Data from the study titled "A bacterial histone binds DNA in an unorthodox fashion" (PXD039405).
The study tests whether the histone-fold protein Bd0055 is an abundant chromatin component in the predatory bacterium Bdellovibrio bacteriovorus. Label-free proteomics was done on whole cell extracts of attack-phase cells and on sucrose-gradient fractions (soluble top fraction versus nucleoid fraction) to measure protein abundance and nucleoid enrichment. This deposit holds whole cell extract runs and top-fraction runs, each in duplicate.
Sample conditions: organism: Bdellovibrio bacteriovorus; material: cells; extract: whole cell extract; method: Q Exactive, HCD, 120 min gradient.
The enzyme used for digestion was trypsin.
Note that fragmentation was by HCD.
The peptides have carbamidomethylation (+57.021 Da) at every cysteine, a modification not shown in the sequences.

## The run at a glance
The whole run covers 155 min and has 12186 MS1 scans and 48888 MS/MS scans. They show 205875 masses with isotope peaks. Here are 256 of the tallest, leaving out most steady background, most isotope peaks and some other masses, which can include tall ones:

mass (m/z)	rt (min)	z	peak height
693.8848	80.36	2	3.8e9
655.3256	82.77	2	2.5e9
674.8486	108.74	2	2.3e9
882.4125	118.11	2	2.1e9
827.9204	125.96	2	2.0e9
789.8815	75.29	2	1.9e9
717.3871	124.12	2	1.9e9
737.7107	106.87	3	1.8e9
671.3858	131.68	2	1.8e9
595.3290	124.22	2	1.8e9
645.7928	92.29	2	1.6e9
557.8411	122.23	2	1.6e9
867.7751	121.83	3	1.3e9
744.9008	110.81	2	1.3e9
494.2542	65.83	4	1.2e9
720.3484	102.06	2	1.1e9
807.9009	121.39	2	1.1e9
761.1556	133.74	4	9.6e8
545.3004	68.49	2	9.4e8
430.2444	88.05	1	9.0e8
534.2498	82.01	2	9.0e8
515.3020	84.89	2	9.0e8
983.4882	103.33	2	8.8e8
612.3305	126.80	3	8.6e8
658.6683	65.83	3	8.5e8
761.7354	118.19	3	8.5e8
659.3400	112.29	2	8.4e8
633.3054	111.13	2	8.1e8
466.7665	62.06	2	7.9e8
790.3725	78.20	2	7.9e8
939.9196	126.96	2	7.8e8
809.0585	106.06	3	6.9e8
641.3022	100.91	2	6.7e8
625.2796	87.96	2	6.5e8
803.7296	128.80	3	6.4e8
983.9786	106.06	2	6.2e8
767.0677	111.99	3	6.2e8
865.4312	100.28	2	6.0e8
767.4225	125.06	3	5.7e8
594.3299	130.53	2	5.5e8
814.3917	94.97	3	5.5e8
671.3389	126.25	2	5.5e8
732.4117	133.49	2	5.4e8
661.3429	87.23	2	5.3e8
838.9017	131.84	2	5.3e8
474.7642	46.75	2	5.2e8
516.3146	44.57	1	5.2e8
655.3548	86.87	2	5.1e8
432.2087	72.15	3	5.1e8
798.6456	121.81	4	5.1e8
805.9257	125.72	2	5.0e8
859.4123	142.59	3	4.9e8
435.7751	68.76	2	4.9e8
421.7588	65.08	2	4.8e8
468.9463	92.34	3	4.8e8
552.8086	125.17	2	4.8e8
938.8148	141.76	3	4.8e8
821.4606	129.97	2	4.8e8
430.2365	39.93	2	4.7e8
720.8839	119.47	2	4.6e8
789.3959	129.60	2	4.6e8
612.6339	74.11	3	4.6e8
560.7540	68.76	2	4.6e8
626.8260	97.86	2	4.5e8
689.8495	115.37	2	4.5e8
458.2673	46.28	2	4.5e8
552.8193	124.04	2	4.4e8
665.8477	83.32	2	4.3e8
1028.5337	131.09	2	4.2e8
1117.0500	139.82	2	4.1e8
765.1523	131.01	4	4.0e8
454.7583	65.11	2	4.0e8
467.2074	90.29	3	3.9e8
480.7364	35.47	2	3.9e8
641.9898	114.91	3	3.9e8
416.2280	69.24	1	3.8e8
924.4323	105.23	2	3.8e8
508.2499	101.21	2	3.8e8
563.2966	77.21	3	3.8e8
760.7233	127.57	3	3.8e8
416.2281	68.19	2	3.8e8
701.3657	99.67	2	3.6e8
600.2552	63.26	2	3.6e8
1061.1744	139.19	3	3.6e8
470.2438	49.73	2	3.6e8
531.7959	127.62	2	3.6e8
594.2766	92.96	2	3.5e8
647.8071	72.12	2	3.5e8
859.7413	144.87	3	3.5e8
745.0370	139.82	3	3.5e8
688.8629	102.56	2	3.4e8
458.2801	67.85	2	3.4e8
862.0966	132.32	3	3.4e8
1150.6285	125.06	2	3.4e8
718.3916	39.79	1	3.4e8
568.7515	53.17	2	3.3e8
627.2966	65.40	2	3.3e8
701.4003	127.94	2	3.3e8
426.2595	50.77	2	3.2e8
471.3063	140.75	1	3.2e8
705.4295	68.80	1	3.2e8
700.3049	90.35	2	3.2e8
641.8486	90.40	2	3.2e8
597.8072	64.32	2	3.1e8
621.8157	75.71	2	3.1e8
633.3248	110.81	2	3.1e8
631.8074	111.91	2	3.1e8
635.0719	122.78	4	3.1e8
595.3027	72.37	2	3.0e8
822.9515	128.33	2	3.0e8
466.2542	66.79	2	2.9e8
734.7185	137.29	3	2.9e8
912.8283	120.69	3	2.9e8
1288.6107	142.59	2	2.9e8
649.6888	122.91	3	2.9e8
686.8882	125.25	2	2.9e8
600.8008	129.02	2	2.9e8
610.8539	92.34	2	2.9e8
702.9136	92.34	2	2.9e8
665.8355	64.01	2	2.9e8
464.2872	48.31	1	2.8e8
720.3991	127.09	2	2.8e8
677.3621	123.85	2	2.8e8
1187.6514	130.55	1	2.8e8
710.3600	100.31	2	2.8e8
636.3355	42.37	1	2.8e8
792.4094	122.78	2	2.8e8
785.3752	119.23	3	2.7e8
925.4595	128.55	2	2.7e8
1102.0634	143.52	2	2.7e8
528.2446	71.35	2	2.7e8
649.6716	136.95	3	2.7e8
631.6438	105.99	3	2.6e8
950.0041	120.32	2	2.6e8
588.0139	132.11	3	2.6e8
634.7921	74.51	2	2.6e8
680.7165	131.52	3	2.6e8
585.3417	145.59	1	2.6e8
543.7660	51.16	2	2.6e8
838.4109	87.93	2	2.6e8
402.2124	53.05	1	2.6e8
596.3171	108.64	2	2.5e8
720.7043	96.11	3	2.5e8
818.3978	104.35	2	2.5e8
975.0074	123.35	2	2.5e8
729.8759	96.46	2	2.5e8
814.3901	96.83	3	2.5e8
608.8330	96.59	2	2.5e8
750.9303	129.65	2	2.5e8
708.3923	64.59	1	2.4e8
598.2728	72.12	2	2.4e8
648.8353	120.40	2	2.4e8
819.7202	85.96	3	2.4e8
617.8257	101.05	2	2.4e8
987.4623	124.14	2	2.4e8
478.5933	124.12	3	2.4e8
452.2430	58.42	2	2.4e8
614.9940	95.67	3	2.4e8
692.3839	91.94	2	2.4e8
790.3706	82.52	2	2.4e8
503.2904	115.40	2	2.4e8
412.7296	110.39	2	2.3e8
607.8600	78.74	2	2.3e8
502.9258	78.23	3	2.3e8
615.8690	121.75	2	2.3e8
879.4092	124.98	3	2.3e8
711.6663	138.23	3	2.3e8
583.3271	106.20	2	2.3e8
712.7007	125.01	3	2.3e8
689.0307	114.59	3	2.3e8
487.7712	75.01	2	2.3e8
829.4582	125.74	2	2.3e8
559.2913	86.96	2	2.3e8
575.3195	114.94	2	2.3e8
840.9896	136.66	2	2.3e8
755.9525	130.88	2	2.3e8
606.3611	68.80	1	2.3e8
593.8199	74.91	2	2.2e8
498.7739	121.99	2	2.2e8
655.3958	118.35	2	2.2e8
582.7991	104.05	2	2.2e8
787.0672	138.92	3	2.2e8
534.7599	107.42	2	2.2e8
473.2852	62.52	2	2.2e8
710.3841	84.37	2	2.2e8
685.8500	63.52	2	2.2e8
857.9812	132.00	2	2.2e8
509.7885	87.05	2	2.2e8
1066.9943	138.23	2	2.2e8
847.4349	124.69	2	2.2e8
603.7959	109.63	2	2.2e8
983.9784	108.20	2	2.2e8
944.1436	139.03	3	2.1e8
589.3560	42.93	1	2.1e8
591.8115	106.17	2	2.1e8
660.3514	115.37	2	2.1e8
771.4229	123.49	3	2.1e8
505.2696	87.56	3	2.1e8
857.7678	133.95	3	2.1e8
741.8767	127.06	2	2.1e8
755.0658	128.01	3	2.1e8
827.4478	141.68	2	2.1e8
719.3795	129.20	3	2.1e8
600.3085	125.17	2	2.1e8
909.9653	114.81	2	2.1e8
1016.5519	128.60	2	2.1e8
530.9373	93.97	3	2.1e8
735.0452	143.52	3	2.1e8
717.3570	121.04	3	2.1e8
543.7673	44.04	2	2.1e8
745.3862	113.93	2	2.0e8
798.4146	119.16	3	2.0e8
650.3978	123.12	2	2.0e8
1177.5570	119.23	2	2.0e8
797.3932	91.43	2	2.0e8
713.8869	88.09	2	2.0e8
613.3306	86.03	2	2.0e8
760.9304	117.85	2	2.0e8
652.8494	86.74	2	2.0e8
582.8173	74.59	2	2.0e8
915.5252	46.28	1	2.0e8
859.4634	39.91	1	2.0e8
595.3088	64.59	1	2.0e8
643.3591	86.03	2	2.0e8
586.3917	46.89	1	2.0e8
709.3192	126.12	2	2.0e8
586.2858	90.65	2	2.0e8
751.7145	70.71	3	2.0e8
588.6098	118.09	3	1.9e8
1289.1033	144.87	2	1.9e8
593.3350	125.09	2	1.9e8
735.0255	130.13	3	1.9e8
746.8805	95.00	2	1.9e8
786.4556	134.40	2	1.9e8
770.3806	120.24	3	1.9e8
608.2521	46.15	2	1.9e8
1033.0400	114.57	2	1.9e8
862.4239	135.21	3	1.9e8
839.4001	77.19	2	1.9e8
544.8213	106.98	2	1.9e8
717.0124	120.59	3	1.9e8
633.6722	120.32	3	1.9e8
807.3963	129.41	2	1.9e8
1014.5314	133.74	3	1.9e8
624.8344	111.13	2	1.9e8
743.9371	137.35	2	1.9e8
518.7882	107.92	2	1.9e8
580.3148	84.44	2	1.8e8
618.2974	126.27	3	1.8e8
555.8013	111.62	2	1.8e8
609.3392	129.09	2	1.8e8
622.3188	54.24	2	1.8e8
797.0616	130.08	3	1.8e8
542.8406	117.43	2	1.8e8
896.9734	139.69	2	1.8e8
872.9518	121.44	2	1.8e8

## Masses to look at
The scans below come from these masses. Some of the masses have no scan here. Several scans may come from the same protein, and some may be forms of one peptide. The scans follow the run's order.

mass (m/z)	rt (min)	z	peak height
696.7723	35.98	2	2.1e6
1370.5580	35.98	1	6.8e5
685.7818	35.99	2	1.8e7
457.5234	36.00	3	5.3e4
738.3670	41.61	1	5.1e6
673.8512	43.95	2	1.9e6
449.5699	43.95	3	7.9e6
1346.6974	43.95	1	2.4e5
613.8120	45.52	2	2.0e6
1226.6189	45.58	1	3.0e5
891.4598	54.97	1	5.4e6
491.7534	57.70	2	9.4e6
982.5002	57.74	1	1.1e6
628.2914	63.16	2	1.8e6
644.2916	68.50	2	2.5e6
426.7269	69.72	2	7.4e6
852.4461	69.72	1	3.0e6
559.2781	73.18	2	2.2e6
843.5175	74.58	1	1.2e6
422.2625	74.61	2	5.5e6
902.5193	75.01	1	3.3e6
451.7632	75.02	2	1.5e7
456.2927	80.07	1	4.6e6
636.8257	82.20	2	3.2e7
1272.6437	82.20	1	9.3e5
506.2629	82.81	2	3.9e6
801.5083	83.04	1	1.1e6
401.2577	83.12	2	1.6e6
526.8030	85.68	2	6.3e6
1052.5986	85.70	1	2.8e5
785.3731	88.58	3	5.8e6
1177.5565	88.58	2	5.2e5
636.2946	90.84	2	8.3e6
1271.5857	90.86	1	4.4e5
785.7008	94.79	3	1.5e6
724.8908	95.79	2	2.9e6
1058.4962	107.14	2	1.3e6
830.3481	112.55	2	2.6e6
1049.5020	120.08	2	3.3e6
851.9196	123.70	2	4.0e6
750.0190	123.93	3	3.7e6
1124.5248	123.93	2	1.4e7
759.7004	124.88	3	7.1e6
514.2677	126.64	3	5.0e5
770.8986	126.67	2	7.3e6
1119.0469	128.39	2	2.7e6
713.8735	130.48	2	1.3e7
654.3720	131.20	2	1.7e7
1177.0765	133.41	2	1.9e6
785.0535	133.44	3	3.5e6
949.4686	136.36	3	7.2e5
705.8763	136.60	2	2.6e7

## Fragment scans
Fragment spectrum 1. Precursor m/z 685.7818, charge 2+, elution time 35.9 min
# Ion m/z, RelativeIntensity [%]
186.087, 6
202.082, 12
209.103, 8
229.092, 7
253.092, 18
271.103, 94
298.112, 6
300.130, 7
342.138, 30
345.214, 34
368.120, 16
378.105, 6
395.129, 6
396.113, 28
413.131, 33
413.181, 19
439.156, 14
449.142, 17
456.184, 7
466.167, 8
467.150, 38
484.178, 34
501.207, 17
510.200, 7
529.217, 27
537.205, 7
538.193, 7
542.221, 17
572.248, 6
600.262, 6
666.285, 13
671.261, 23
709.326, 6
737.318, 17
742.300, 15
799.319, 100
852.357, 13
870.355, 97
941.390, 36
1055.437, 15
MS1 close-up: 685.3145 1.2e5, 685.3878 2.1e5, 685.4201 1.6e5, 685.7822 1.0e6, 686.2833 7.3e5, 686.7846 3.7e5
Matched peaks: 186.087 internal NA; 202.082 b3; 209.103 internal AH; 229.092 internal NN; 253.092 y2-H2O; 271.103 y2; 298.112 b4-H2O; 300.130 internal NNA; 342.138 y3; 413.181 y4; 484.178 b6-NH3; 501.207 b6; 542.221 y5; 572.248 b7; 671.261 y6; 742.300 y7; 799.319 y8; 852.357 y9-H2O; 870.355 y9; 941.390 y10; 1055.437 y11
Candidate: GGSNNAAGAEEAAHD (high)

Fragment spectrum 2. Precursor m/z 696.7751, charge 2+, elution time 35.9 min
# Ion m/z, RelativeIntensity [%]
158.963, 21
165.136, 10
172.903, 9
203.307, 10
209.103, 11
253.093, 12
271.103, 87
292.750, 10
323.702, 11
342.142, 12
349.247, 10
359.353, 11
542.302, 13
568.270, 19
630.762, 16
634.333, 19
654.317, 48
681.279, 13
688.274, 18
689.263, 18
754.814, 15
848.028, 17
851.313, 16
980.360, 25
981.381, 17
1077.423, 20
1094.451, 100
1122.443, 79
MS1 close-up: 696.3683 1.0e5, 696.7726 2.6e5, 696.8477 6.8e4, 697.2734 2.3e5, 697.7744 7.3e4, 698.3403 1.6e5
Matched peaks: 253.093 y2-H2O; 271.103 y2; 342.142 y3; 851.313 b10; 980.360 b11; 1077.423 y11; 1094.451 a13; 1122.443 b13
Candidate: GGSNNAAGAEEAAHD, carrying a sodium ion in place of a proton (+21.982 Da) at an undetermined site (low)

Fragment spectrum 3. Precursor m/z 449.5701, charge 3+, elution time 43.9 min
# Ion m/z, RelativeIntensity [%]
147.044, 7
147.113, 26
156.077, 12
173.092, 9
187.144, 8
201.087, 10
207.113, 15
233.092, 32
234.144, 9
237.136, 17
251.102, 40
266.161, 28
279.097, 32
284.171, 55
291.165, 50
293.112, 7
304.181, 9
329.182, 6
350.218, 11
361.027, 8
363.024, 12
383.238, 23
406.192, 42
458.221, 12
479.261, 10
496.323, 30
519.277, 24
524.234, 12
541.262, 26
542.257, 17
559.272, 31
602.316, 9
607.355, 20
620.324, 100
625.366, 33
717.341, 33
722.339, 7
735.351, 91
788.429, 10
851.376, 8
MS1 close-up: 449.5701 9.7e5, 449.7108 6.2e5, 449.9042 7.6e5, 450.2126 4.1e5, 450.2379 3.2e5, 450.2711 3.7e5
Matched peaks: 147.113 y1; 266.161 y2-H2O; 284.171 y2; 304.181 y5-H2O++; 329.182 b3; 350.218 internal LVH; 383.238 y3; 458.221 b4; 479.261 internal ELVH; 496.323 y4; 541.262 b5-H2O; 559.272 b5; 607.355 y5-H2O; 625.366 y5; 722.339 b6; 788.429 y6; 851.376 b7
Candidate: KAEETYELVHK (high)

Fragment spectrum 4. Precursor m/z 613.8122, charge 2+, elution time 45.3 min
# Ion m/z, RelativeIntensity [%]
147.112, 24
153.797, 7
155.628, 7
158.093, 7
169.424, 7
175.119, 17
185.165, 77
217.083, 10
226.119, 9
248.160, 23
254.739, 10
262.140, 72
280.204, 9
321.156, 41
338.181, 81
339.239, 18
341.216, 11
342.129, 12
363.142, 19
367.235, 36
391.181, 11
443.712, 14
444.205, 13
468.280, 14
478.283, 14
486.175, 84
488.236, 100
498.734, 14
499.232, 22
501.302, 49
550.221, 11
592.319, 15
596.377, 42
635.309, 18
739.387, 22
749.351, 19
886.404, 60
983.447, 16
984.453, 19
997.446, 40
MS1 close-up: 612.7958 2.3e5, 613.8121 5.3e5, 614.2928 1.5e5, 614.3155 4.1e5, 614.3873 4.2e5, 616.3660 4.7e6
Matched peaks: 147.112 y1; 185.165 a2; 262.140 y2; 341.216 b3; 342.129 internal PED; 391.181 y3; 443.712 y7++; 478.283 b4; 488.236 y4; 498.734 y8-H2O++; 499.232 y8-NH3++; 592.319 b5; 635.309 y5; 739.387 b6; 749.351 y6; 886.404 y7; 997.446 y8-NH3
Candidate: VIQHNFPEDK (high)

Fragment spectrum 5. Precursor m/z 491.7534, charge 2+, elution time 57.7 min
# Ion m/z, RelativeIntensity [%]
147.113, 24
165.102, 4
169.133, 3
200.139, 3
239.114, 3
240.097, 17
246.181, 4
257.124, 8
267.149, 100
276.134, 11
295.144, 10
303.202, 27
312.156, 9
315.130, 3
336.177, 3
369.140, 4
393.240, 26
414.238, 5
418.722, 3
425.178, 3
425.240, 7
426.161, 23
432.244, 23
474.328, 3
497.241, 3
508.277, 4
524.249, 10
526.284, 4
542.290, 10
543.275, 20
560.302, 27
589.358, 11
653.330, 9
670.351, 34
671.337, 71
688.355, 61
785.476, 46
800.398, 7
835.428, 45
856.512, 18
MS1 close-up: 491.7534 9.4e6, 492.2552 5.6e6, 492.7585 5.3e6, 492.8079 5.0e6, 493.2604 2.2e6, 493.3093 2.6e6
Matched peaks: 147.113 y1; 246.181 y2; 257.124 internal QQ; 267.149 a2; 276.134 internal FQ; 295.144 b2; 303.202 y3; 315.130 internal QEG; 414.238 y4-H2O; 432.244 y4; 542.290 y5-H2O; 543.275 y5-NH3; 560.302 y5; 670.351 y6-H2O; 671.337 y6-NH3; 688.355 y6; 835.428 y7
Candidate: FFQQEGVK (high)

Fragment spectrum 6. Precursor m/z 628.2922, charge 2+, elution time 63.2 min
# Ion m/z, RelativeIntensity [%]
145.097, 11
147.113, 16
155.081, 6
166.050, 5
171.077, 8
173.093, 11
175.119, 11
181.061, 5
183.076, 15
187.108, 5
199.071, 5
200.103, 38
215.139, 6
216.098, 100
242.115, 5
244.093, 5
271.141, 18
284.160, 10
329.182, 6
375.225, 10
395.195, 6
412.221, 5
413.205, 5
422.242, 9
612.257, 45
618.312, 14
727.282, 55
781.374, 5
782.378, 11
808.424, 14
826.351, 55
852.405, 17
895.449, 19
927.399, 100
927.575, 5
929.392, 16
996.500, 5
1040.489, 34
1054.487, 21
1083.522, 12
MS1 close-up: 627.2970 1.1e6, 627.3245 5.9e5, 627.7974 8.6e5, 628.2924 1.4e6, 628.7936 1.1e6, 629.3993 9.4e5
Matched peaks: 175.119 y1; 199.071 b2-NH3; 215.139 internal IT; 216.098 b2; 329.182 b3; 412.221 b4-H2O; 413.205 b4-NH3; 612.257 y5; 727.282 y6; 826.351 y7; 927.399 y8; 1040.489 y9
Candidate: TNITVDCGGYR (high)
Probably co-isolated: ATSTSGDTLFQK (2+), giving 147.113 y1; 173.093 b2; 422.242 y3; 808.424 y7; 895.449 y8; 996.500 y9

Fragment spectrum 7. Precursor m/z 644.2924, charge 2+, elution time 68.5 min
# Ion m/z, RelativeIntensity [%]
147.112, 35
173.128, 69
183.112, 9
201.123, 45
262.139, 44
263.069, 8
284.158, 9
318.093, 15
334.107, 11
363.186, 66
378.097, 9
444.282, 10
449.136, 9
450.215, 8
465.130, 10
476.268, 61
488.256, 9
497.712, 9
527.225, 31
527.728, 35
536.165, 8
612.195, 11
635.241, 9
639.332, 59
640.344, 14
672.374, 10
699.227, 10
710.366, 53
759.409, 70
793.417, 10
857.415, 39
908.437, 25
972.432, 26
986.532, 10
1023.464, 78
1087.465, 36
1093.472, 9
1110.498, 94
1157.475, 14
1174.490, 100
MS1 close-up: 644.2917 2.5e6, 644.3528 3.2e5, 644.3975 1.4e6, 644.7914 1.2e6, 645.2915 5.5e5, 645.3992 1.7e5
Matched peaks: 147.112 y1; 173.128 a2; 183.112 b2-H2O; 201.123 b2; 262.139 y2; 263.069 internal DM[Oxidation]; 318.093 internal SDD; 334.107 internal DM[Oxidation]A; 363.186 y3; 378.097 internal DDM[Oxidation]; 465.130 internal SDDM[Oxidation]; 476.268 y4; 639.332 y5; 710.366 y6; 908.437 y8-CH4SO; 972.432 y8; 1023.464 y9-CH4SO; 1087.465 y9; 1110.498 y10-CH4SO; 1157.475 y10-NH3; 1174.490 y10
Candidate: ISDDM[Oxidation]AYLTDK (high)

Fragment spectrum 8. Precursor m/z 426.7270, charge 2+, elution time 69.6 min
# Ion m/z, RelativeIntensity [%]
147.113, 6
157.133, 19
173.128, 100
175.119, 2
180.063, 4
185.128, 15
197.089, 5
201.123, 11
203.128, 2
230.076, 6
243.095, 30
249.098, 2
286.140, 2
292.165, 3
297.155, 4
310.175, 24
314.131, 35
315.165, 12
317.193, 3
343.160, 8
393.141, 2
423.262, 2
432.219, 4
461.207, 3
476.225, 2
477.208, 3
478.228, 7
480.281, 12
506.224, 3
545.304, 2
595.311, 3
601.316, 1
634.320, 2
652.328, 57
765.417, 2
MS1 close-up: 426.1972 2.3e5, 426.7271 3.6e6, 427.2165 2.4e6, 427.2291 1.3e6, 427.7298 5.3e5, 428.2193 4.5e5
Matched peaks: 147.113 y1; 173.128 a2; 201.123 b2; 230.076 internal GDG; 286.140 internal LGD; 292.165 y2-H2O; 310.175 y2; 343.160 internal LGDG; 423.262 y3; 480.281 y4; 595.311 y5; 634.320 y6-H2O; 652.328 y6; 765.417 y7
Candidate: SLGDGLYK (high)

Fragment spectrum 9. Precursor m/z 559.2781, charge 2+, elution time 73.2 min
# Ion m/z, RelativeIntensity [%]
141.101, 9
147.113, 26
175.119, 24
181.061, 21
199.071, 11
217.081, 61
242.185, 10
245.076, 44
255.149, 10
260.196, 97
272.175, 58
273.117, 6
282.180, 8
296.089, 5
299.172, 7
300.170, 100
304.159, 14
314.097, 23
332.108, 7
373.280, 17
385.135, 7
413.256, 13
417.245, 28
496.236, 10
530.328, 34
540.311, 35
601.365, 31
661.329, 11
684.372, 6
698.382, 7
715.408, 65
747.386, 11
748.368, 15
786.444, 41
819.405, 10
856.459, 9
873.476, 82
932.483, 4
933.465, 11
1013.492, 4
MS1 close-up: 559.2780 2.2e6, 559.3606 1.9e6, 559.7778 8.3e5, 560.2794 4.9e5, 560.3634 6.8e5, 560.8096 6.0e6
Matched peaks: 175.119 y1; 217.081 a2; 245.076 b2; 273.117 internal SAN; 299.172 internal NAL; 304.159 y2; 314.097 b3-H2O; 332.108 b3; 385.135 b4-H2O; 417.245 y3; 530.328 y4; 601.365 y5; 698.382 y6-NH3; 715.408 y6; 786.444 y7; 873.476 y8
Candidate: DESANALIER (high)
Probably co-isolated: VSLASPEM[Oxidation]IR (2+), giving 661.329 y5; 748.368 y6; 819.405 y7; 932.483 y8

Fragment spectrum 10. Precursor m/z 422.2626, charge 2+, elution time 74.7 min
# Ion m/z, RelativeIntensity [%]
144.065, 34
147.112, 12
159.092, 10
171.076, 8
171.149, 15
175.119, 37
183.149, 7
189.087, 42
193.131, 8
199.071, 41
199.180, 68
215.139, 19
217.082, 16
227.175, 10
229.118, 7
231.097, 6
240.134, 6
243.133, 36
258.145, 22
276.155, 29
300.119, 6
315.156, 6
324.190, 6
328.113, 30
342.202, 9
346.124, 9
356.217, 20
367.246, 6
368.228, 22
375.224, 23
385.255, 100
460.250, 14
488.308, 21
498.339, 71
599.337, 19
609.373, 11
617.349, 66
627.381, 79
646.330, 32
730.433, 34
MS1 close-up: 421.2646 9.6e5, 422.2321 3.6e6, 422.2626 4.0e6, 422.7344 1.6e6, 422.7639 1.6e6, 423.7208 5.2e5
Matched peaks: 147.112 y1; 199.180 a2; 227.175 b2; 258.145 y2-H2O; 276.155 y2; 324.190 internal ELV-H2O; 342.202 internal ELV; 356.217 b3; 375.224 y3; 488.308 y4; 599.337 y5-H2O; 617.349 y5; 730.433 y6
Candidate: IIELVEK (fairly high); alternatively LLELVEK (very low)
Mass alone cannot separate the I and L versions.

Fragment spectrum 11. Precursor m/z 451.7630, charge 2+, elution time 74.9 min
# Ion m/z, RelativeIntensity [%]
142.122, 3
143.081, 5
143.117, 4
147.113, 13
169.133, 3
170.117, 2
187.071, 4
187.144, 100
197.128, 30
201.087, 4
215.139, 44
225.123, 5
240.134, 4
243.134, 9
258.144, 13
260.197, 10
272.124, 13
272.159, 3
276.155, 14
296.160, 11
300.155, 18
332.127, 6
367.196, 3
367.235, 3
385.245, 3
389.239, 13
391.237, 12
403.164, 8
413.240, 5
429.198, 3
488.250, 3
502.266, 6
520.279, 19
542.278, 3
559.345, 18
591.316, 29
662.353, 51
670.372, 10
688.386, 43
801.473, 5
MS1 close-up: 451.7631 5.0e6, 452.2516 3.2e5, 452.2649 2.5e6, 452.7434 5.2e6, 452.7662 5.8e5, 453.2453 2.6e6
Matched peaks: 147.113 y1; 187.071 internal EG; 187.144 a2; 197.128 b2-H2O; 215.139 b2; 258.144 y2-H2O; 276.155 y2; 300.155 internal LEG; 389.239 y3; 413.240 internal LEGI; 559.345 y5; 670.372 y6-H2O; 688.386 y6; 801.473 y7
Candidate: TLEGIIEK (high)
Probably co-isolated: EIAAEMLK (2+), giving 243.134 b2; 260.197 y2; 391.237 y3; 520.279 y4; 591.316 y5; 662.353 y6

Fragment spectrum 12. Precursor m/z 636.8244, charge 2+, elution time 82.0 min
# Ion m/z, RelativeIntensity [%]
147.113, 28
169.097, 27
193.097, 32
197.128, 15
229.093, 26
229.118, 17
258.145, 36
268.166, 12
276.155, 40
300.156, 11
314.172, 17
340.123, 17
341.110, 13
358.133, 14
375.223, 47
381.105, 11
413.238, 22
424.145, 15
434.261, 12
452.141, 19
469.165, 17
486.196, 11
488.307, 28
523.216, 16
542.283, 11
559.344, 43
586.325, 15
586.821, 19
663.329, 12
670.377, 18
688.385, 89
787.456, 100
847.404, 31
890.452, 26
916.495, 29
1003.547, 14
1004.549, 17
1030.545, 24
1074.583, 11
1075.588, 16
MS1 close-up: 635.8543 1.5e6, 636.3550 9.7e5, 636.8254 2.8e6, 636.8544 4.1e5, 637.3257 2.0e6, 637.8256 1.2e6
Matched peaks: 147.113 y1; 229.093 internal NN; 229.118 internal EV; 258.145 y2-H2O; 276.155 y2; 300.156 internal VEA; 314.172 internal EAL; 340.123 b4-NH3; 358.133 internal NNE; 375.223 y3; 413.238 internal VEAL; 469.165 b5-NH3; 486.196 b5; 488.307 y4; 559.344 y5; 670.377 y6-H2O; 688.385 y6; 787.456 y7; 916.495 y8; 1030.545 y9
Candidate: GANNEVEALVEK (high)
Probably co-isolated: VPAININDSVTK (2+), giving 197.128 b2; 268.166 b3; 434.261 y4; 663.329 y6; 890.452 y8; 1003.547 y9; 1074.583 y10

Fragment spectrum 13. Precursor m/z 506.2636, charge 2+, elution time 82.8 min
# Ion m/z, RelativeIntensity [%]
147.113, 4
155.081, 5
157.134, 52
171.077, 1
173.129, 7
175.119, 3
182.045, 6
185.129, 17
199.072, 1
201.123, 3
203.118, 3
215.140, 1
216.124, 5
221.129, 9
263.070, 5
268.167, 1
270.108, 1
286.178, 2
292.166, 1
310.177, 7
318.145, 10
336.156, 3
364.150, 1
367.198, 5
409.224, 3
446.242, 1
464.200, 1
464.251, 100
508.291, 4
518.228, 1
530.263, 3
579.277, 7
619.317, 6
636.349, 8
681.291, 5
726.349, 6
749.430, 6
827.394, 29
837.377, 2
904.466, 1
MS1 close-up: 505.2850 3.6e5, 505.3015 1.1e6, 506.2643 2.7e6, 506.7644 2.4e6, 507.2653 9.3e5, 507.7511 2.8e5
Matched peaks: 147.113 y1; 155.081 internal PG; 157.134 a2; 185.129 b2; 215.140 internal IT; 268.167 b3-H2O; 270.108 internal DPG; 286.178 b3; 292.166 y2-H2O; 310.177 y2; 318.145 internal PGY; 364.150 internal TFD; 367.198 y3; 446.242 y4-H2O; 464.251 y4; 530.263 b5-H2O; 579.277 y5; 726.349 y6; 827.394 y7
Candidate: AITFDPGYK (high)

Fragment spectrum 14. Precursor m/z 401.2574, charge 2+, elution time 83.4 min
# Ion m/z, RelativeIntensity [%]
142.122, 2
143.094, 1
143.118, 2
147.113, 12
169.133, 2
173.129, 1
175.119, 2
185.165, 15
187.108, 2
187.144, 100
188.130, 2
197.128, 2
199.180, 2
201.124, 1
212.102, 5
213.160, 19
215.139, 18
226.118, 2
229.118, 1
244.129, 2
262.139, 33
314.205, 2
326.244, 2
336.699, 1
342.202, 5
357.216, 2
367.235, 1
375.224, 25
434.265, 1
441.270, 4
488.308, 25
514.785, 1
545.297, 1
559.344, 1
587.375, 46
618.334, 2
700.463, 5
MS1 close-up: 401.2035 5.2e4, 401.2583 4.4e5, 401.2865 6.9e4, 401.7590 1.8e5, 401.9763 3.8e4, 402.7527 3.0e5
Matched peaks: 147.113 y1; 185.165 internal LV-CO; 187.144 a2; 197.128 b2-H2O; 201.124 internal LD-CO; 213.160 internal LV; 215.139 b2; 229.118 internal LD; 244.129 y2-H2O; 262.139 y2; 314.205 b3; 326.244 internal LVL; 342.202 internal LLD; 357.216 y3-H2O; 375.224 y3; 441.270 internal VLLD; 488.308 y4; 587.375 y5; 700.463 y6
Candidate: TLVLLDK (high)

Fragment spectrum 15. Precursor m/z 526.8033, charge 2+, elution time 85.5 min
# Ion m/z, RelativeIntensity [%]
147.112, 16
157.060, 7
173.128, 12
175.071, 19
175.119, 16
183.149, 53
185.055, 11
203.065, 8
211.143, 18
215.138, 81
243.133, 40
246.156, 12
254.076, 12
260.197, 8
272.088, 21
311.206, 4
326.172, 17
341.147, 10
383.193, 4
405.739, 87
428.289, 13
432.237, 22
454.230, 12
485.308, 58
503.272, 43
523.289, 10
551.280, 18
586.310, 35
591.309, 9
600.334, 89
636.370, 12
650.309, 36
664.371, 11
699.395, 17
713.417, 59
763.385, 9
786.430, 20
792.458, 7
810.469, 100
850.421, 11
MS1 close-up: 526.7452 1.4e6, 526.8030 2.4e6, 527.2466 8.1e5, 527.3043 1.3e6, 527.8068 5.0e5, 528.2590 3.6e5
Matched peaks: 147.112 y1; 183.149 internal PL-CO; 211.143 internal PL; 215.138 a2; 243.133 b2; 260.197 y2; 326.172 internal PLD; 341.147 internal DGPA; 383.193 internal PLDG; 405.739 y8++; 428.289 y4; 485.308 y5; 551.280 internal PLDGPA; 600.334 y6; 713.417 y7; 792.458 y8-H2O; 810.469 y8
Candidate: LEPLDGPALK (fairly high); alternatively LEPLDGPAIK (very low)
Mass alone cannot separate the I and L versions.
Probably co-isolated: DSSLM[Oxidation]AWAR (2+), giving 175.119 y1; 203.065 b2; 246.156 y2; 432.237 y3; 503.272 y4; 650.309 y5; 763.385 y6; 850.421 y7

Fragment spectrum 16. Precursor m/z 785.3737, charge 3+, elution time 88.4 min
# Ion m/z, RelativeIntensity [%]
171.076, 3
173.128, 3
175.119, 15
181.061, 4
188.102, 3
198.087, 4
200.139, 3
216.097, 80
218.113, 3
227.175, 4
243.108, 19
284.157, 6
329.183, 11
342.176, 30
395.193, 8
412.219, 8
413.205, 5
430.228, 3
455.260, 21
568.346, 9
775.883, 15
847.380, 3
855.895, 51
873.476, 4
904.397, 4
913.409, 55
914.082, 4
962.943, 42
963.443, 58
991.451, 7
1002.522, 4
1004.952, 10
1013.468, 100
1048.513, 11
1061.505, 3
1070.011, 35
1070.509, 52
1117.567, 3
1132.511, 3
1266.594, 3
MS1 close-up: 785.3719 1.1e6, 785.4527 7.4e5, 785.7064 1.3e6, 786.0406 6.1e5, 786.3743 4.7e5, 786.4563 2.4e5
Compared with scan 6, the neutral mass is about 1098.53 Da heavier. The peaks in common include scan 6's b2, b3 and y1.
Matched peaks: 175.119 y1; 188.102 a2; 198.087 b2-H2O; 216.097 b2; 227.175 internal LI; 329.183 b3; 412.219 b4-H2O; 413.205 b4-NH3; 430.228 b4; 775.883 y14++; 847.380 y15-NH3++; 855.895 y15++; 873.476 y8; 913.409 y16++; 962.943 y17++; 963.443 y17++ isotope; 1002.522 y9; 1004.952 y18-NH3++; 1013.468 y18++; 1061.505 y19-NH3++; 1070.011 y19++; 1070.509 y19++ isotope
Candidate: TNITVDCGGYRDESANALIER (high)

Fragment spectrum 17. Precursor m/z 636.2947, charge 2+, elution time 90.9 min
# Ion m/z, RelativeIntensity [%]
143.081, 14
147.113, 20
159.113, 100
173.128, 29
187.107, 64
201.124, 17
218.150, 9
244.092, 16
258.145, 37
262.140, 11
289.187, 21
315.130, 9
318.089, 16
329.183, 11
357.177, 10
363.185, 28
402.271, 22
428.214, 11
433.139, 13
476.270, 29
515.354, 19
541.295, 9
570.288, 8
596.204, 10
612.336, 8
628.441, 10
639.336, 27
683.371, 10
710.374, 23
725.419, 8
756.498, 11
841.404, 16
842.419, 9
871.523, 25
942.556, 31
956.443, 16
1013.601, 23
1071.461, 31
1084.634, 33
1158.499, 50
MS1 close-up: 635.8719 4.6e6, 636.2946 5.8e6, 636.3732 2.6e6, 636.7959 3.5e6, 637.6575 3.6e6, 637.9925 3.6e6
Compared with scan 7, the neutral mass is about 16.00 Da lighter. The peaks in common include that scan's b2, y1, y2, y3, y4, y5 and y6. Moved by the same mass: scan 7's y8 to 956.443, y9 to 1071.461, y10 to 1158.499.
Matched peaks: 147.113 y1; 173.128 a2; 201.124 b2; 262.140 y2; 363.185 y3; 433.139 internal DDMA; 476.270 y4; 639.336 y5; 710.374 y6; 841.404 y7; 956.443 y8; 1071.461 y9; 1158.499 y10
Candidate: ISDDMAYLTDK (high)

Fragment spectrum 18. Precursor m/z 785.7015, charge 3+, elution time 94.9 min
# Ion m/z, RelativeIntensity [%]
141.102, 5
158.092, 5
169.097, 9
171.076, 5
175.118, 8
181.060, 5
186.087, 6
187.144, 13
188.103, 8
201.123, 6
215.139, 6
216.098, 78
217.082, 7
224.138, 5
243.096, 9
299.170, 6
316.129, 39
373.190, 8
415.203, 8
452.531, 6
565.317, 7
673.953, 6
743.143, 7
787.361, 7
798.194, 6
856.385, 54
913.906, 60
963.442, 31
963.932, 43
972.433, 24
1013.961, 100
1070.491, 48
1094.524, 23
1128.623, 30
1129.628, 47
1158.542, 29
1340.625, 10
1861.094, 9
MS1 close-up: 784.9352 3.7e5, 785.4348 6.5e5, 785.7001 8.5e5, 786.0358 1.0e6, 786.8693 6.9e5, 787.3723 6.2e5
Compared with scan 16, this peptide measures about 0.98 Da heavier. Recurring here: scan 16's b2 and y1. Shifted by that mass, divided by the ion's charge: scan 16's y15++ to 856.385, y16++ to 913.906, y17++ to 963.442, y18++ to 1013.961, y19++ to 1070.491.
Matched peaks: 158.092 y1-NH3; 175.118 y1; 187.144 internal IT-CO; 188.103 a2; 201.123 internal TV; 215.139 internal IT; 216.098 b2; 217.082 internal ES; 856.385 y15++; 913.906 y16++; 963.442 y17++; 1013.961 y18++; 1070.491 y19++
Candidate: TNITVDCGGYRDESAN[Deamidated]ALIER (medium)

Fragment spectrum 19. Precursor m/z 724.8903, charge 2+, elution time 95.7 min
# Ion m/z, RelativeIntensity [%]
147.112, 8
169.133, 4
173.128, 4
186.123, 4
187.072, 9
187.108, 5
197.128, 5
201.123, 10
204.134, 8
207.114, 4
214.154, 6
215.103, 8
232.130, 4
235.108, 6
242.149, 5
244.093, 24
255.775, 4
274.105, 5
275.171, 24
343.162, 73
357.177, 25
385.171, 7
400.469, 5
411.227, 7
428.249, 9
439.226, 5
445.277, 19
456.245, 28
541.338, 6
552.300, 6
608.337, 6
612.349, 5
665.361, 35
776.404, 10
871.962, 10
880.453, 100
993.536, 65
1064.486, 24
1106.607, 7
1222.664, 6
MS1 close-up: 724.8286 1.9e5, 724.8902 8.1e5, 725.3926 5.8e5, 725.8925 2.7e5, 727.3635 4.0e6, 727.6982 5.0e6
Matched peaks: 147.112 y1; 173.128 internal IS-CO; 186.123 y2-H2O; 187.108 a2; 201.123 internal IS; 204.134 y2; 214.154 internal QL-CO; 215.103 b2; 242.149 internal QL; 244.093 internal DQ; 275.171 y3; 343.162 b3; 357.177 internal DQL; 428.249 y5-NH3; 445.277 y5; 456.245 b4; 552.300 b5-NH3; 608.337 y6; 665.361 y7; 880.453 y9; 993.536 y10
Candidate: VDQLISQGYGLAGK (high)

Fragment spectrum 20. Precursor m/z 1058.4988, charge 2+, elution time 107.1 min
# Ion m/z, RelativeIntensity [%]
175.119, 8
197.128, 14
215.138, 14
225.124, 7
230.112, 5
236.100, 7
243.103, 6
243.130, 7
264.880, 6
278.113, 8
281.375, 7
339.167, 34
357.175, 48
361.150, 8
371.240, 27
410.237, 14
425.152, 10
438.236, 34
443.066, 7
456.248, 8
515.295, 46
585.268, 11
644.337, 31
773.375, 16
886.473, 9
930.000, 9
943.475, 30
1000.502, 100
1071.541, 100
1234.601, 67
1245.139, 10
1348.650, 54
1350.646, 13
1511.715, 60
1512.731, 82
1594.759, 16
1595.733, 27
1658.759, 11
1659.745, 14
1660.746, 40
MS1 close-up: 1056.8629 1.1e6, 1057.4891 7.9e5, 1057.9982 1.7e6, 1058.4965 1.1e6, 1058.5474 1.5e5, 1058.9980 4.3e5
Matched peaks: 175.119 y1; 197.128 internal PV; 215.138 a2; 225.124 b2-H2O; 243.130 b2; 278.113 internal YN; 339.167 b3-H2O; 357.175 b3; 371.240 y3; 425.152 internal M[Oxidation]YN; 438.236 b4-H2O; 456.248 b4; 515.295 y5; 585.268 b5-H2O; 644.337 y6; 773.375 y7; 886.473 y8; 943.475 y9; 1000.502 y10; 1071.541 y11; 1234.601 y12; 1348.650 y13; 1511.715 y14; 1594.759 y15-CH4SO; 1658.759 y15
Candidate: ELNVM[Oxidation]YNYAGGIEEGSPVR picked at isotope +2 (high)

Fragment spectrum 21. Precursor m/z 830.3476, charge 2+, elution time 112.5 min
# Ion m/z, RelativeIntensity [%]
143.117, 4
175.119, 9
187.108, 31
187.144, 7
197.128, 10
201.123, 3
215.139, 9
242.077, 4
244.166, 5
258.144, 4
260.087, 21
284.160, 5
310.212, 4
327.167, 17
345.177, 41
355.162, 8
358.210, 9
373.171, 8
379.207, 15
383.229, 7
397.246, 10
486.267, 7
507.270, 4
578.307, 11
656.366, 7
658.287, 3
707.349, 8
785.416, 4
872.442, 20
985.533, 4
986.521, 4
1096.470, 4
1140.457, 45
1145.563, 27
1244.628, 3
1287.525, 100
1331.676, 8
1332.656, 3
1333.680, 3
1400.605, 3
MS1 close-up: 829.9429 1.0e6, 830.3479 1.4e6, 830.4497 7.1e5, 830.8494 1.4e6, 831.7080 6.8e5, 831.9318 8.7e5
Matched peaks: nothing assigned
Candidate: not identified
Part of the spectrum fits: ITLSVCLSEAVQNPK (2+), giving 215.139 b2; 244.166 y2; 358.210 y3; 486.267 y4; 785.416 y7; 872.442 y8; 985.533 y9; 1145.563 y10; 1244.628 y11

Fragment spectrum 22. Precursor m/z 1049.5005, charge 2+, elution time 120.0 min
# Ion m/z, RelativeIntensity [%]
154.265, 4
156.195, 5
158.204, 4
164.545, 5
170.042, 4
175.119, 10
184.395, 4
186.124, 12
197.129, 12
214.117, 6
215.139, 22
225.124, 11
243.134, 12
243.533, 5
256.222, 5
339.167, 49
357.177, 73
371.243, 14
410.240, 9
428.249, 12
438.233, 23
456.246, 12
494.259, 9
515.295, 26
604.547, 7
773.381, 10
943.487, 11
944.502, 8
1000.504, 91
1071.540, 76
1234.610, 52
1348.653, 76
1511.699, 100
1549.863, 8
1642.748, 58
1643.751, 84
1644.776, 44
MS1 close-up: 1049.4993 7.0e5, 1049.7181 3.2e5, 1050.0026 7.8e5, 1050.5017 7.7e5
Matched peaks: 175.119 y1; 186.124 internal NV-CO; 197.129 internal PV; 214.117 internal NV; 215.139 a2; 225.124 b2-H2O; 243.134 b2; 339.167 b3-H2O; 357.177 b3; 371.243 y3; 428.249 a4; 438.233 b4-H2O; 456.246 b4; 515.295 y5; 773.381 y7; 943.487 y9; 1000.504 y10; 1071.540 y11; 1234.610 y12; 1348.653 y13; 1511.699 y14; 1642.748 y15; 1643.751 y15 isotope
Candidate: ELNVMYNYAGGIEEGSPVR (high)

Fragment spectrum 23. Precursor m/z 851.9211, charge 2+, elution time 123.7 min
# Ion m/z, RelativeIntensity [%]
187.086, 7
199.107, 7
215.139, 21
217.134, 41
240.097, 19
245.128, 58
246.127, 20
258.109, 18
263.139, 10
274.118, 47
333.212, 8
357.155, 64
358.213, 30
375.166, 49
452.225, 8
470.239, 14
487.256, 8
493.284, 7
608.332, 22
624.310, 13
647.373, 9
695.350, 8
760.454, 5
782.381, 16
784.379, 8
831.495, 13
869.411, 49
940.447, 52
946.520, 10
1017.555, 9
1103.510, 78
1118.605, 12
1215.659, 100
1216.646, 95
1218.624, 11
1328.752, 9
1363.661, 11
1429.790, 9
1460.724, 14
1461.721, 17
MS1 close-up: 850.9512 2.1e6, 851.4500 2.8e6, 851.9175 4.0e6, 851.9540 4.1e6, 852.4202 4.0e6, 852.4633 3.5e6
Matched peaks: 215.139 a2; 358.213 internal IPF; 452.225 y4; 487.256 b4; 624.310 y6; 695.350 y7; 782.381 y8; 869.411 y9; 940.447 y10; 1103.510 y11; 1363.661 y13; 1460.724 y14; 1461.721 y14 isotope
Candidate: EIPFLYASSAATYGGR (fairly high)

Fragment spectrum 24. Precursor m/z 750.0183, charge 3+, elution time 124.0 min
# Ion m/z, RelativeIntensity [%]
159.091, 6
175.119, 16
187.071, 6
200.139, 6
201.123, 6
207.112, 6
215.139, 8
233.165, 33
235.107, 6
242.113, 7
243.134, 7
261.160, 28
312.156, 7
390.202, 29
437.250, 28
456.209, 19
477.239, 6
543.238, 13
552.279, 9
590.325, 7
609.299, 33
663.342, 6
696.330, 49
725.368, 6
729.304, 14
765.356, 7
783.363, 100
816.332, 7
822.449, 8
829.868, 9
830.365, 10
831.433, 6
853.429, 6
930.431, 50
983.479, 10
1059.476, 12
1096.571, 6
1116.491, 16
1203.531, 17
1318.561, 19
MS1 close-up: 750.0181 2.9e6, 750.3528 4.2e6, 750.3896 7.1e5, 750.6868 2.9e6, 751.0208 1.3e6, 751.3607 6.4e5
Matched peaks: 175.119 y1; 187.071 internal GE; 201.123 internal IS; 207.112 internal FS-CO; 215.139 internal LE-CO; 233.165 a2; 235.107 internal FS; 242.113 internal SPG; 243.134 internal LE; 261.160 b2; 390.202 b3; 437.250 y3; 456.209 internal PGSVD; 543.238 internal PGSVDS; 552.279 y4; 590.325 b5; 609.299 y5; 696.330 y6; 765.356 y7-H2O; 783.363 y7; 829.868 y16++; 830.365 y16++ isotope; 930.431 y8; 1059.476 y9; 1116.491 y10; 1203.531 y11; 1318.561 y12
Candidate: FLEISPGSVDSGEFSSGDYVR (high)

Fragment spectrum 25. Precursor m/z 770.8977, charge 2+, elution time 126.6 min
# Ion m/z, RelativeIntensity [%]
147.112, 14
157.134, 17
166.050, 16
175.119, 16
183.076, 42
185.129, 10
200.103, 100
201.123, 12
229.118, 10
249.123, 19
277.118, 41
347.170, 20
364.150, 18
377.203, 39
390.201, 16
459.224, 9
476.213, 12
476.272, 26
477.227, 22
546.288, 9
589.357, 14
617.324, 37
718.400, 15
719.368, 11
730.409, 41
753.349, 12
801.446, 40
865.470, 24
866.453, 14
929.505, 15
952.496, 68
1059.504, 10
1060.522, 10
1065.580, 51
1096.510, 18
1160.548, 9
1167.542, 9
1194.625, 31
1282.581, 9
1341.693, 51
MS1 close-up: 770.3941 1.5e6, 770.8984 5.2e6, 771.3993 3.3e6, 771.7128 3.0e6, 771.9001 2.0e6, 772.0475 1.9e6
Matched peaks: 147.112 y1; 183.076 b2-NH3; 200.103 b2; 201.123 internal LS; 249.123 internal FE-CO; 277.118 internal FE; 347.170 b3; 364.150 internal SFE; 377.203 y3; 390.201 internal FEL; 476.213 b4; 476.272 y4; 589.357 y5; 718.400 y6; 865.470 y7; 952.496 y8; 1065.580 y9; 1194.625 y10; 1341.693 y11
Candidate: AQFELSFEIVTEK (high)
Probably co-isolated: AIYFHSTFEADTQAIAELER (3+), giving 175.119 y1; 185.129 b2; 546.288 y4; 617.324 y5; 730.409 y6; 801.446 y7; 929.505 y8; 1096.510 b9; 1167.542 b10; 1282.581 b11

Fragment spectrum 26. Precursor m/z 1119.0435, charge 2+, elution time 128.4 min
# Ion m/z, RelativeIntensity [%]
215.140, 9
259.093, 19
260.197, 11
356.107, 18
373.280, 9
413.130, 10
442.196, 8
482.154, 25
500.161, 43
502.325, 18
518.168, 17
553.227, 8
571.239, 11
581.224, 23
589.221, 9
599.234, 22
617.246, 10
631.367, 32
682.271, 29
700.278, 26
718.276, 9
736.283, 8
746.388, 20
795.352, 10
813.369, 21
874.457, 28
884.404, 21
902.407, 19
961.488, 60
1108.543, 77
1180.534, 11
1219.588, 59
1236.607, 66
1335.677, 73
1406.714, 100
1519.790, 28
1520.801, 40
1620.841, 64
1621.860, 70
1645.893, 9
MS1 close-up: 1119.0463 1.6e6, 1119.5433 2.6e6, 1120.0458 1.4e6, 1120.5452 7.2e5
Matched peaks: 215.140 internal TL; 259.093 b2; 260.197 y2; 356.107 b3-H2O; 373.280 y3; 413.130 b4-H2O; 500.161 b5-H2O; 502.325 y4; 518.168 b5; 599.234 b6-H2O; 617.246 b6; 631.367 y5; 700.278 b7-H2O; 718.276 b7; 746.388 y6; 813.369 b8-H2O; 874.457 y8; 884.404 b9-H2O; 902.407 b9; 961.488 y9; 1108.543 y10; 1219.588 y11-NH3; 1236.607 y11; 1335.677 y12; 1406.714 y13; 1519.790 y14; 1520.801 y14 isotope; 1620.841 y15
Candidate: EEDGSVTLAVQFSGADEEILK (high)

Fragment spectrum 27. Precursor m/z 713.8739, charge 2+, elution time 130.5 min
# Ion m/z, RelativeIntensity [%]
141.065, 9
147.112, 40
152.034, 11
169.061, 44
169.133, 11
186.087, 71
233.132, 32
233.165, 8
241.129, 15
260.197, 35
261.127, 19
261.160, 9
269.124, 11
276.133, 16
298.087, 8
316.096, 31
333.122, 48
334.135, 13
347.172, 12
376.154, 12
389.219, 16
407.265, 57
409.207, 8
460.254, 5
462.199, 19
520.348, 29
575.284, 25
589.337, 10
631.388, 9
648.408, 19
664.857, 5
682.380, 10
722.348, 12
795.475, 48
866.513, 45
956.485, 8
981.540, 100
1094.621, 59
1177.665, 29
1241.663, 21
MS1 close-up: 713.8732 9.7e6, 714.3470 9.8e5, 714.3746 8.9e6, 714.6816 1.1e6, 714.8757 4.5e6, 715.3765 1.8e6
Matched peaks: 147.112 y1; 169.061 b2-NH3; 186.087 b2; 233.132 internal M[Oxidation]L-CO; 233.165 internal LF-CO; 260.197 y2; 261.127 internal M[Oxidation]L; 261.160 internal LF; 269.124 b3-CH4SO; 276.133 internal FQ; 316.096 b3-NH3; 333.122 b3; 347.172 internal AFQ; 376.154 internal M[Oxidation]LD; 389.219 internal FQL; 407.265 y3; 460.254 internal AFQL; 462.199 internal DAFQ; 520.348 y4; 648.408 y5; 795.475 y6; 866.513 y7; 956.485 b9-CH4SO; 981.540 y8; 1094.621 y9; 1177.665 y10-CH4SO; 1241.663 y10
Candidate: GQM[Oxidation]LDAFQLFLK (high)

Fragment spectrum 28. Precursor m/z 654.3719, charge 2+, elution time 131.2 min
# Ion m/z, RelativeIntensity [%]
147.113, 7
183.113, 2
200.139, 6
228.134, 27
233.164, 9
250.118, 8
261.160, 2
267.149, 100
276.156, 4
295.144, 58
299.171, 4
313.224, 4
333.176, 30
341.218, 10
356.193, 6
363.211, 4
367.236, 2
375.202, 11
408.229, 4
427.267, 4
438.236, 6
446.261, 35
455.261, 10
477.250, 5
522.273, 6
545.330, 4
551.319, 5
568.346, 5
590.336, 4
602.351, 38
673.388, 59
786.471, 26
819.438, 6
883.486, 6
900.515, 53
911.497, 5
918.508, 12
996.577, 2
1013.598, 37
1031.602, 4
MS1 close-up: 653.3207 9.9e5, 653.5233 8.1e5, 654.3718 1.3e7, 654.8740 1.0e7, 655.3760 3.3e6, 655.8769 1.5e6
Matched peaks: 147.113 y1; 200.139 internal IN-CO; 228.134 internal IN; 233.164 internal FI-CO; 261.160 internal FI; 267.149 a2; 276.156 y2; 295.144 b2; 299.171 internal NLA; 333.176 y3; 341.218 internal INL; 356.193 internal NLAG; 375.202 internal FIN; 408.229 b3; 446.261 y4; 522.273 b4; 545.330 y5; 602.351 y6; 673.388 y7; 786.471 y8; 883.486 y9-NH3; 900.515 y9; 996.577 y10-NH3; 1013.598 y10
Candidate: FFINLAGVIGEK (high)

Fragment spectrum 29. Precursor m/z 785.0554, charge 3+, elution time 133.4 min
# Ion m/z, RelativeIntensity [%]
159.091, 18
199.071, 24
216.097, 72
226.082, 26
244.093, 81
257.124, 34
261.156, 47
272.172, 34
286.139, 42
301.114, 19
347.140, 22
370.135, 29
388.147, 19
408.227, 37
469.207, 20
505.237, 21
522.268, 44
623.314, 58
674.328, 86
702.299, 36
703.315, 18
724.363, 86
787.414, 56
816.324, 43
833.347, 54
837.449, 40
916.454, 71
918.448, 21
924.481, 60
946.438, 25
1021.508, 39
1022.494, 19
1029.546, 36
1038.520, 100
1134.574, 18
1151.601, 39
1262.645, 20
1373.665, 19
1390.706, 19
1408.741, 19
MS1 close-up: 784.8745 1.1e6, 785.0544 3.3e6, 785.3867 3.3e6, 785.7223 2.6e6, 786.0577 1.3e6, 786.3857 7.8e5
Matched peaks: 216.097 a2; 226.082 b2-H2O; 244.093 b2; 257.124 internal QQ; 261.156 y2; 301.114 b3; 347.140 internal TNM; 370.135 b4-H2O; 388.147 b4; 408.227 y3; 469.207 b5-H2O; 505.237 y4-NH3; 522.268 y4; 623.314 y5; 702.299 b7; 724.363 y6; 816.324 b8-NH3; 833.347 b8; 837.449 y7; 924.481 y8; 946.438 b9; 1021.508 y9-NH3; 1038.520 y9; 1134.574 y10-NH3; 1151.601 y10; 1262.645 y11-NH3; 1390.706 y12-NH3
Candidate: NEGSVTNMIQQLNSLTTNFNK (high)

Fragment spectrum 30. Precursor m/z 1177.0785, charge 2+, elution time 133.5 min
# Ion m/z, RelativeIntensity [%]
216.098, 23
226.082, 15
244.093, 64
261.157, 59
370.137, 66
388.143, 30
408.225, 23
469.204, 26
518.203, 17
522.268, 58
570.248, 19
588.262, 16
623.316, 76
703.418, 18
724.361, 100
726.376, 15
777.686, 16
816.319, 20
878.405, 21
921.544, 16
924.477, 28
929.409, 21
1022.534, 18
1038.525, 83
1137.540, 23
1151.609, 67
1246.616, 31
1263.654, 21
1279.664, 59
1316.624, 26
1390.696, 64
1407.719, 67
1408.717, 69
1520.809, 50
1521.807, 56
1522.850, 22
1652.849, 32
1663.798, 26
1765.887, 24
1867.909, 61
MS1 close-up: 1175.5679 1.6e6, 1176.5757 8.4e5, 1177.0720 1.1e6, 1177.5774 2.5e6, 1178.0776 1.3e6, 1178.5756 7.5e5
Same neutral mass as scan 29, in a different charge state and at about the same time. Recurring here: scan 29's y2, y3, y4, y5, y6, y8, y9 and y10.
Matched peaks: 216.098 a2; 226.082 b2-H2O; 244.093 b2; 261.157 y2; 370.137 b4-H2O; 388.143 b4; 408.225 y3; 469.204 b5-H2O; 522.268 y4; 570.248 b6-H2O; 588.262 b6; 623.316 y5; 724.361 y6; 816.319 b8-NH3; 924.477 y8; 929.409 b9-NH3; 1038.525 y9; 1151.609 y10; 1279.664 y11; 1390.696 y12-NH3; 1407.719 y12; 1408.717 y12 isotope; 1520.809 y13; 1521.807 y13 isotope; 1765.887 y15
Candidate: NEGSVTNMIQQLNSLTTNFNK (high)

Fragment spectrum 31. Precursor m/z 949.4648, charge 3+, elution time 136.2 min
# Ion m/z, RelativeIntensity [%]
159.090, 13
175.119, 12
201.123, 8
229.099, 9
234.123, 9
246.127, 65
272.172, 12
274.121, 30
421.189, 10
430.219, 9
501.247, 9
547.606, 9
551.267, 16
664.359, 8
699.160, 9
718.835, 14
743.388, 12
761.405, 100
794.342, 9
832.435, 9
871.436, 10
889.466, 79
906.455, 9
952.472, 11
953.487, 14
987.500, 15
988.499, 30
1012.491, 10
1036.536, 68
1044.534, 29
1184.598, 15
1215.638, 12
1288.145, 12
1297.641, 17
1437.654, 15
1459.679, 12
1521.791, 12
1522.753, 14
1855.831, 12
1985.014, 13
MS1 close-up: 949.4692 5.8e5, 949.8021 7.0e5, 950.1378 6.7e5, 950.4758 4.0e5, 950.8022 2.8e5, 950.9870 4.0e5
Matched peaks: 246.127 a2; 274.121 b2; 421.189 b3; 551.267 y5; 664.359 y6; 718.835 b12++; 743.388 y7-H2O; 761.405 y7; 832.435 y8; 871.436 y9-H2O; 889.466 y9; 952.472 b7; 1036.536 y10; 1297.641 y12
Candidate: CLFDFIRPDSGQINFFGAPLTSESK (fairly high)

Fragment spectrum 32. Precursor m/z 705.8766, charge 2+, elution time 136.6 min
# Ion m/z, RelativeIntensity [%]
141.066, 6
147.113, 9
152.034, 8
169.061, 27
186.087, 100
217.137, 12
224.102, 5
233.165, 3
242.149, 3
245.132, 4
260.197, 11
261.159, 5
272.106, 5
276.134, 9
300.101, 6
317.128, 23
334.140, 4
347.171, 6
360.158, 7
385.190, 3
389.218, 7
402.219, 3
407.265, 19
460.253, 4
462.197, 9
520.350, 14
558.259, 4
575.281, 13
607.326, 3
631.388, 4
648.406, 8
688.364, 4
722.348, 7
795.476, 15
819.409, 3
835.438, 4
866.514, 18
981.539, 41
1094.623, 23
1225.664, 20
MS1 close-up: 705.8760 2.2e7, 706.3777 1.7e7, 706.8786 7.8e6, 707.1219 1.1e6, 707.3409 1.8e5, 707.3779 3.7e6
Against scan 27, this peptide measures about 15.99 Da lighter. Shared peaks include scan 27's y2, y3, y4, y5, y6, y7, y8 and y9. Moved by the same mass: scan 27's b3 to 317.128, y10 to 1225.664.
Matched peaks: 147.113 y1; 169.061 b2-NH3; 186.087 b2; 217.137 internal ML-CO; 233.165 internal LF-CO; 242.149 internal QL; 245.132 internal ML; 260.197 y2; 261.159 internal LF; 276.134 internal FQ; 300.101 b3-NH3; 317.128 b3; 334.140 internal DAF; 347.171 internal AFQ; 360.158 internal MLD; 389.218 internal FQL; 407.265 y3; 460.253 internal AFQL; 462.197 internal DAFQ; 520.350 y4; 648.406 y5; 795.476 y6; 866.514 y7; 981.539 y8; 1094.623 y9; 1225.664 y10
Candidate: GQMLDAFQLFLK (high)

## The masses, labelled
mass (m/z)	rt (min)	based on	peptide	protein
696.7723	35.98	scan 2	GGSNNAAGAEEAAHD and a sodium ion in place of a proton (+21.982 Da), position not fixed by the fragments (only a guess)	jag, if the peptide is right
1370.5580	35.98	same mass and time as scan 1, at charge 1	GGSNNAAGAEEAAHD	jag
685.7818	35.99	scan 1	GGSNNAAGAEEAAHD	jag
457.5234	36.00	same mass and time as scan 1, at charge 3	GGSNNAAGAEEAAHD	jag
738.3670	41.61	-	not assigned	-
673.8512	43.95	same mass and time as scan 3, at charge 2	KAEETYELVHK	ABC-type organic solvent resistance transport system substrate-bindin protein (Q6MGW6)
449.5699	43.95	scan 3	KAEETYELVHK	ABC-type organic solvent resistance transport system substrate-bindin protein (Q6MGW6)
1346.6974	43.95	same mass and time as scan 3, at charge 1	KAEETYELVHK	ABC-type organic solvent resistance transport system substrate-bindin protein (Q6MGW6)
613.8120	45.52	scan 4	VIQHNFPEDK	jag
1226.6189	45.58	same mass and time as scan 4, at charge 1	VIQHNFPEDK	jag
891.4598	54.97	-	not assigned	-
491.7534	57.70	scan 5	FFQQEGVK	ABC-type organic solvent resistance transport system substrate-bindin protein (Q6MGW6)
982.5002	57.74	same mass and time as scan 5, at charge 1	FFQQEGVK	ABC-type organic solvent resistance transport system substrate-bindin protein (Q6MGW6)
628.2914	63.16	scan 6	TNITVDCGGYR	jag
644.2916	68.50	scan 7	ISDDM[Oxidation]AYLTDK	ABC-type organic solvent resistance transport system substrate-bindin protein (Q6MGW6)
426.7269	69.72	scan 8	SLGDGLYK	jag
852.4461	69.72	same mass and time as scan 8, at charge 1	SLGDGLYK	jag
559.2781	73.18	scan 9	DESANALIER	jag
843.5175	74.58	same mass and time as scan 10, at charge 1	IIELVEK	ABC-type organic solvent resistance transport system substrate-bindin protein (Q6MGW6)
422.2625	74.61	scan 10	IIELVEK	ABC-type organic solvent resistance transport system substrate-bindin protein (Q6MGW6)
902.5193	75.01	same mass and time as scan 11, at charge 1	TLEGIIEK	jag
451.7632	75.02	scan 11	TLEGIIEK	jag
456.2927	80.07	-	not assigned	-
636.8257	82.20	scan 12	GANNEVEALVEK	jag
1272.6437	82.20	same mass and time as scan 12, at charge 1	GANNEVEALVEK	jag
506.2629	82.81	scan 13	AITFDPGYK	ABC-type organic solvent resistance transport system substrate-bindin protein (Q6MGW6)
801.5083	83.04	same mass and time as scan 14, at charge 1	TLVLLDK	ABC-type organic solvent resistance transport system substrate-bindin protein (Q6MGW6)
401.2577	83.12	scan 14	TLVLLDK	ABC-type organic solvent resistance transport system substrate-bindin protein (Q6MGW6)
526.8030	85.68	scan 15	LEPLDGPALK	ABC-type organic solvent resistance transport system substrate-bindin protein (Q6MGW6)
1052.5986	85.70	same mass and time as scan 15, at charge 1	LEPLDGPALK	ABC-type organic solvent resistance transport system substrate-bindin protein (Q6MGW6)
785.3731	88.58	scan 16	TNITVDCGGYRDESANALIER	jag
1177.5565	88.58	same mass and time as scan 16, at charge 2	TNITVDCGGYRDESANALIER	jag
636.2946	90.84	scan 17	ISDDMAYLTDK	ABC-type organic solvent resistance transport system substrate-bindin protein (Q6MGW6)
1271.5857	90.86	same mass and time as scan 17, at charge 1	ISDDMAYLTDK	ABC-type organic solvent resistance transport system substrate-bindin protein (Q6MGW6)
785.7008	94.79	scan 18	TNITVDCGGYRDESAN[Deamidated]ALIER (uncertain)	jag, if the peptide is right
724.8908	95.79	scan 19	VDQLISQGYGLAGK	ABC-type organic solvent resistance transport system substrate-bindin protein (Q6MGW6)
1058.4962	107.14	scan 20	ELNVM[Oxidation]YNYAGGIEEGSPVR picked at isotope +2	ABC-type organic solvent resistance transport system substrate-bindin protein (Q6MGW6)
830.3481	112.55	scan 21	not assigned	-
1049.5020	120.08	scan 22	ELNVMYNYAGGIEEGSPVR	ABC-type organic solvent resistance transport system substrate-bindin protein (Q6MGW6)
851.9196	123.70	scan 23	EIPFLYASSAATYGGR	hldD
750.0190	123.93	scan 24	FLEISPGSVDSGEFSSGDYVR	ABC-type organic solvent resistance transport system substrate-bindin protein (Q6MGW6)
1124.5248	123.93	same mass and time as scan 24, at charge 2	FLEISPGSVDSGEFSSGDYVR	ABC-type organic solvent resistance transport system substrate-bindin protein (Q6MGW6)
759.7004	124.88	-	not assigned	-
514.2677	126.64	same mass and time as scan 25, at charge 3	AQFELSFEIVTEK	jag
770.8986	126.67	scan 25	AQFELSFEIVTEK	jag
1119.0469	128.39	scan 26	EEDGSVTLAVQFSGADEEILK	jag
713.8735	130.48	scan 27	GQM[Oxidation]LDAFQLFLK	jag
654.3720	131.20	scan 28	FFINLAGVIGEK	ABC-type organic solvent resistance transport system substrate-bindin protein (Q6MGW6)
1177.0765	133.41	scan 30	NEGSVTNMIQQLNSLTTNFNK	ABC-type organic solvent resistance transport system substrate-bindin protein (Q6MGW6)
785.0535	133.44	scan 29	NEGSVTNMIQQLNSLTTNFNK	ABC-type organic solvent resistance transport system substrate-bindin protein (Q6MGW6)
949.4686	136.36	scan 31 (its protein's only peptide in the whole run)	CLFDFIRPDSGQINFFGAPLTSESK	phnC (rests on one peptide)
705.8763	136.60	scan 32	GQMLDAFQLFLK	jag

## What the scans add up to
- Scans 1, 4, 6, 8, 9, 11, 12, 16, 25, 26, 27 and 32: 11 peptides of Highly similar to B. subtilis Jag protein (jag, Q6MGL4). These scans cover residues 14-67, 71-82, 84-114, 156-163 and 172-186 of its 186 residues. Scans 2 and 18 may belong here too.
- Scans 3, 5, 7, 10, 13, 14, 15, 17, 19, 20, 22, 24, 28, 29 and 30: 12 peptides of ABC-type organic solvent resistance transport system substrate-bindin protein (Bd3803, Q6MGW6). These scans cover residues 36-54, 65-73, 102-134, 141-189, 206-216, 221-231, 236-245 and 247-254 of its 258 residues.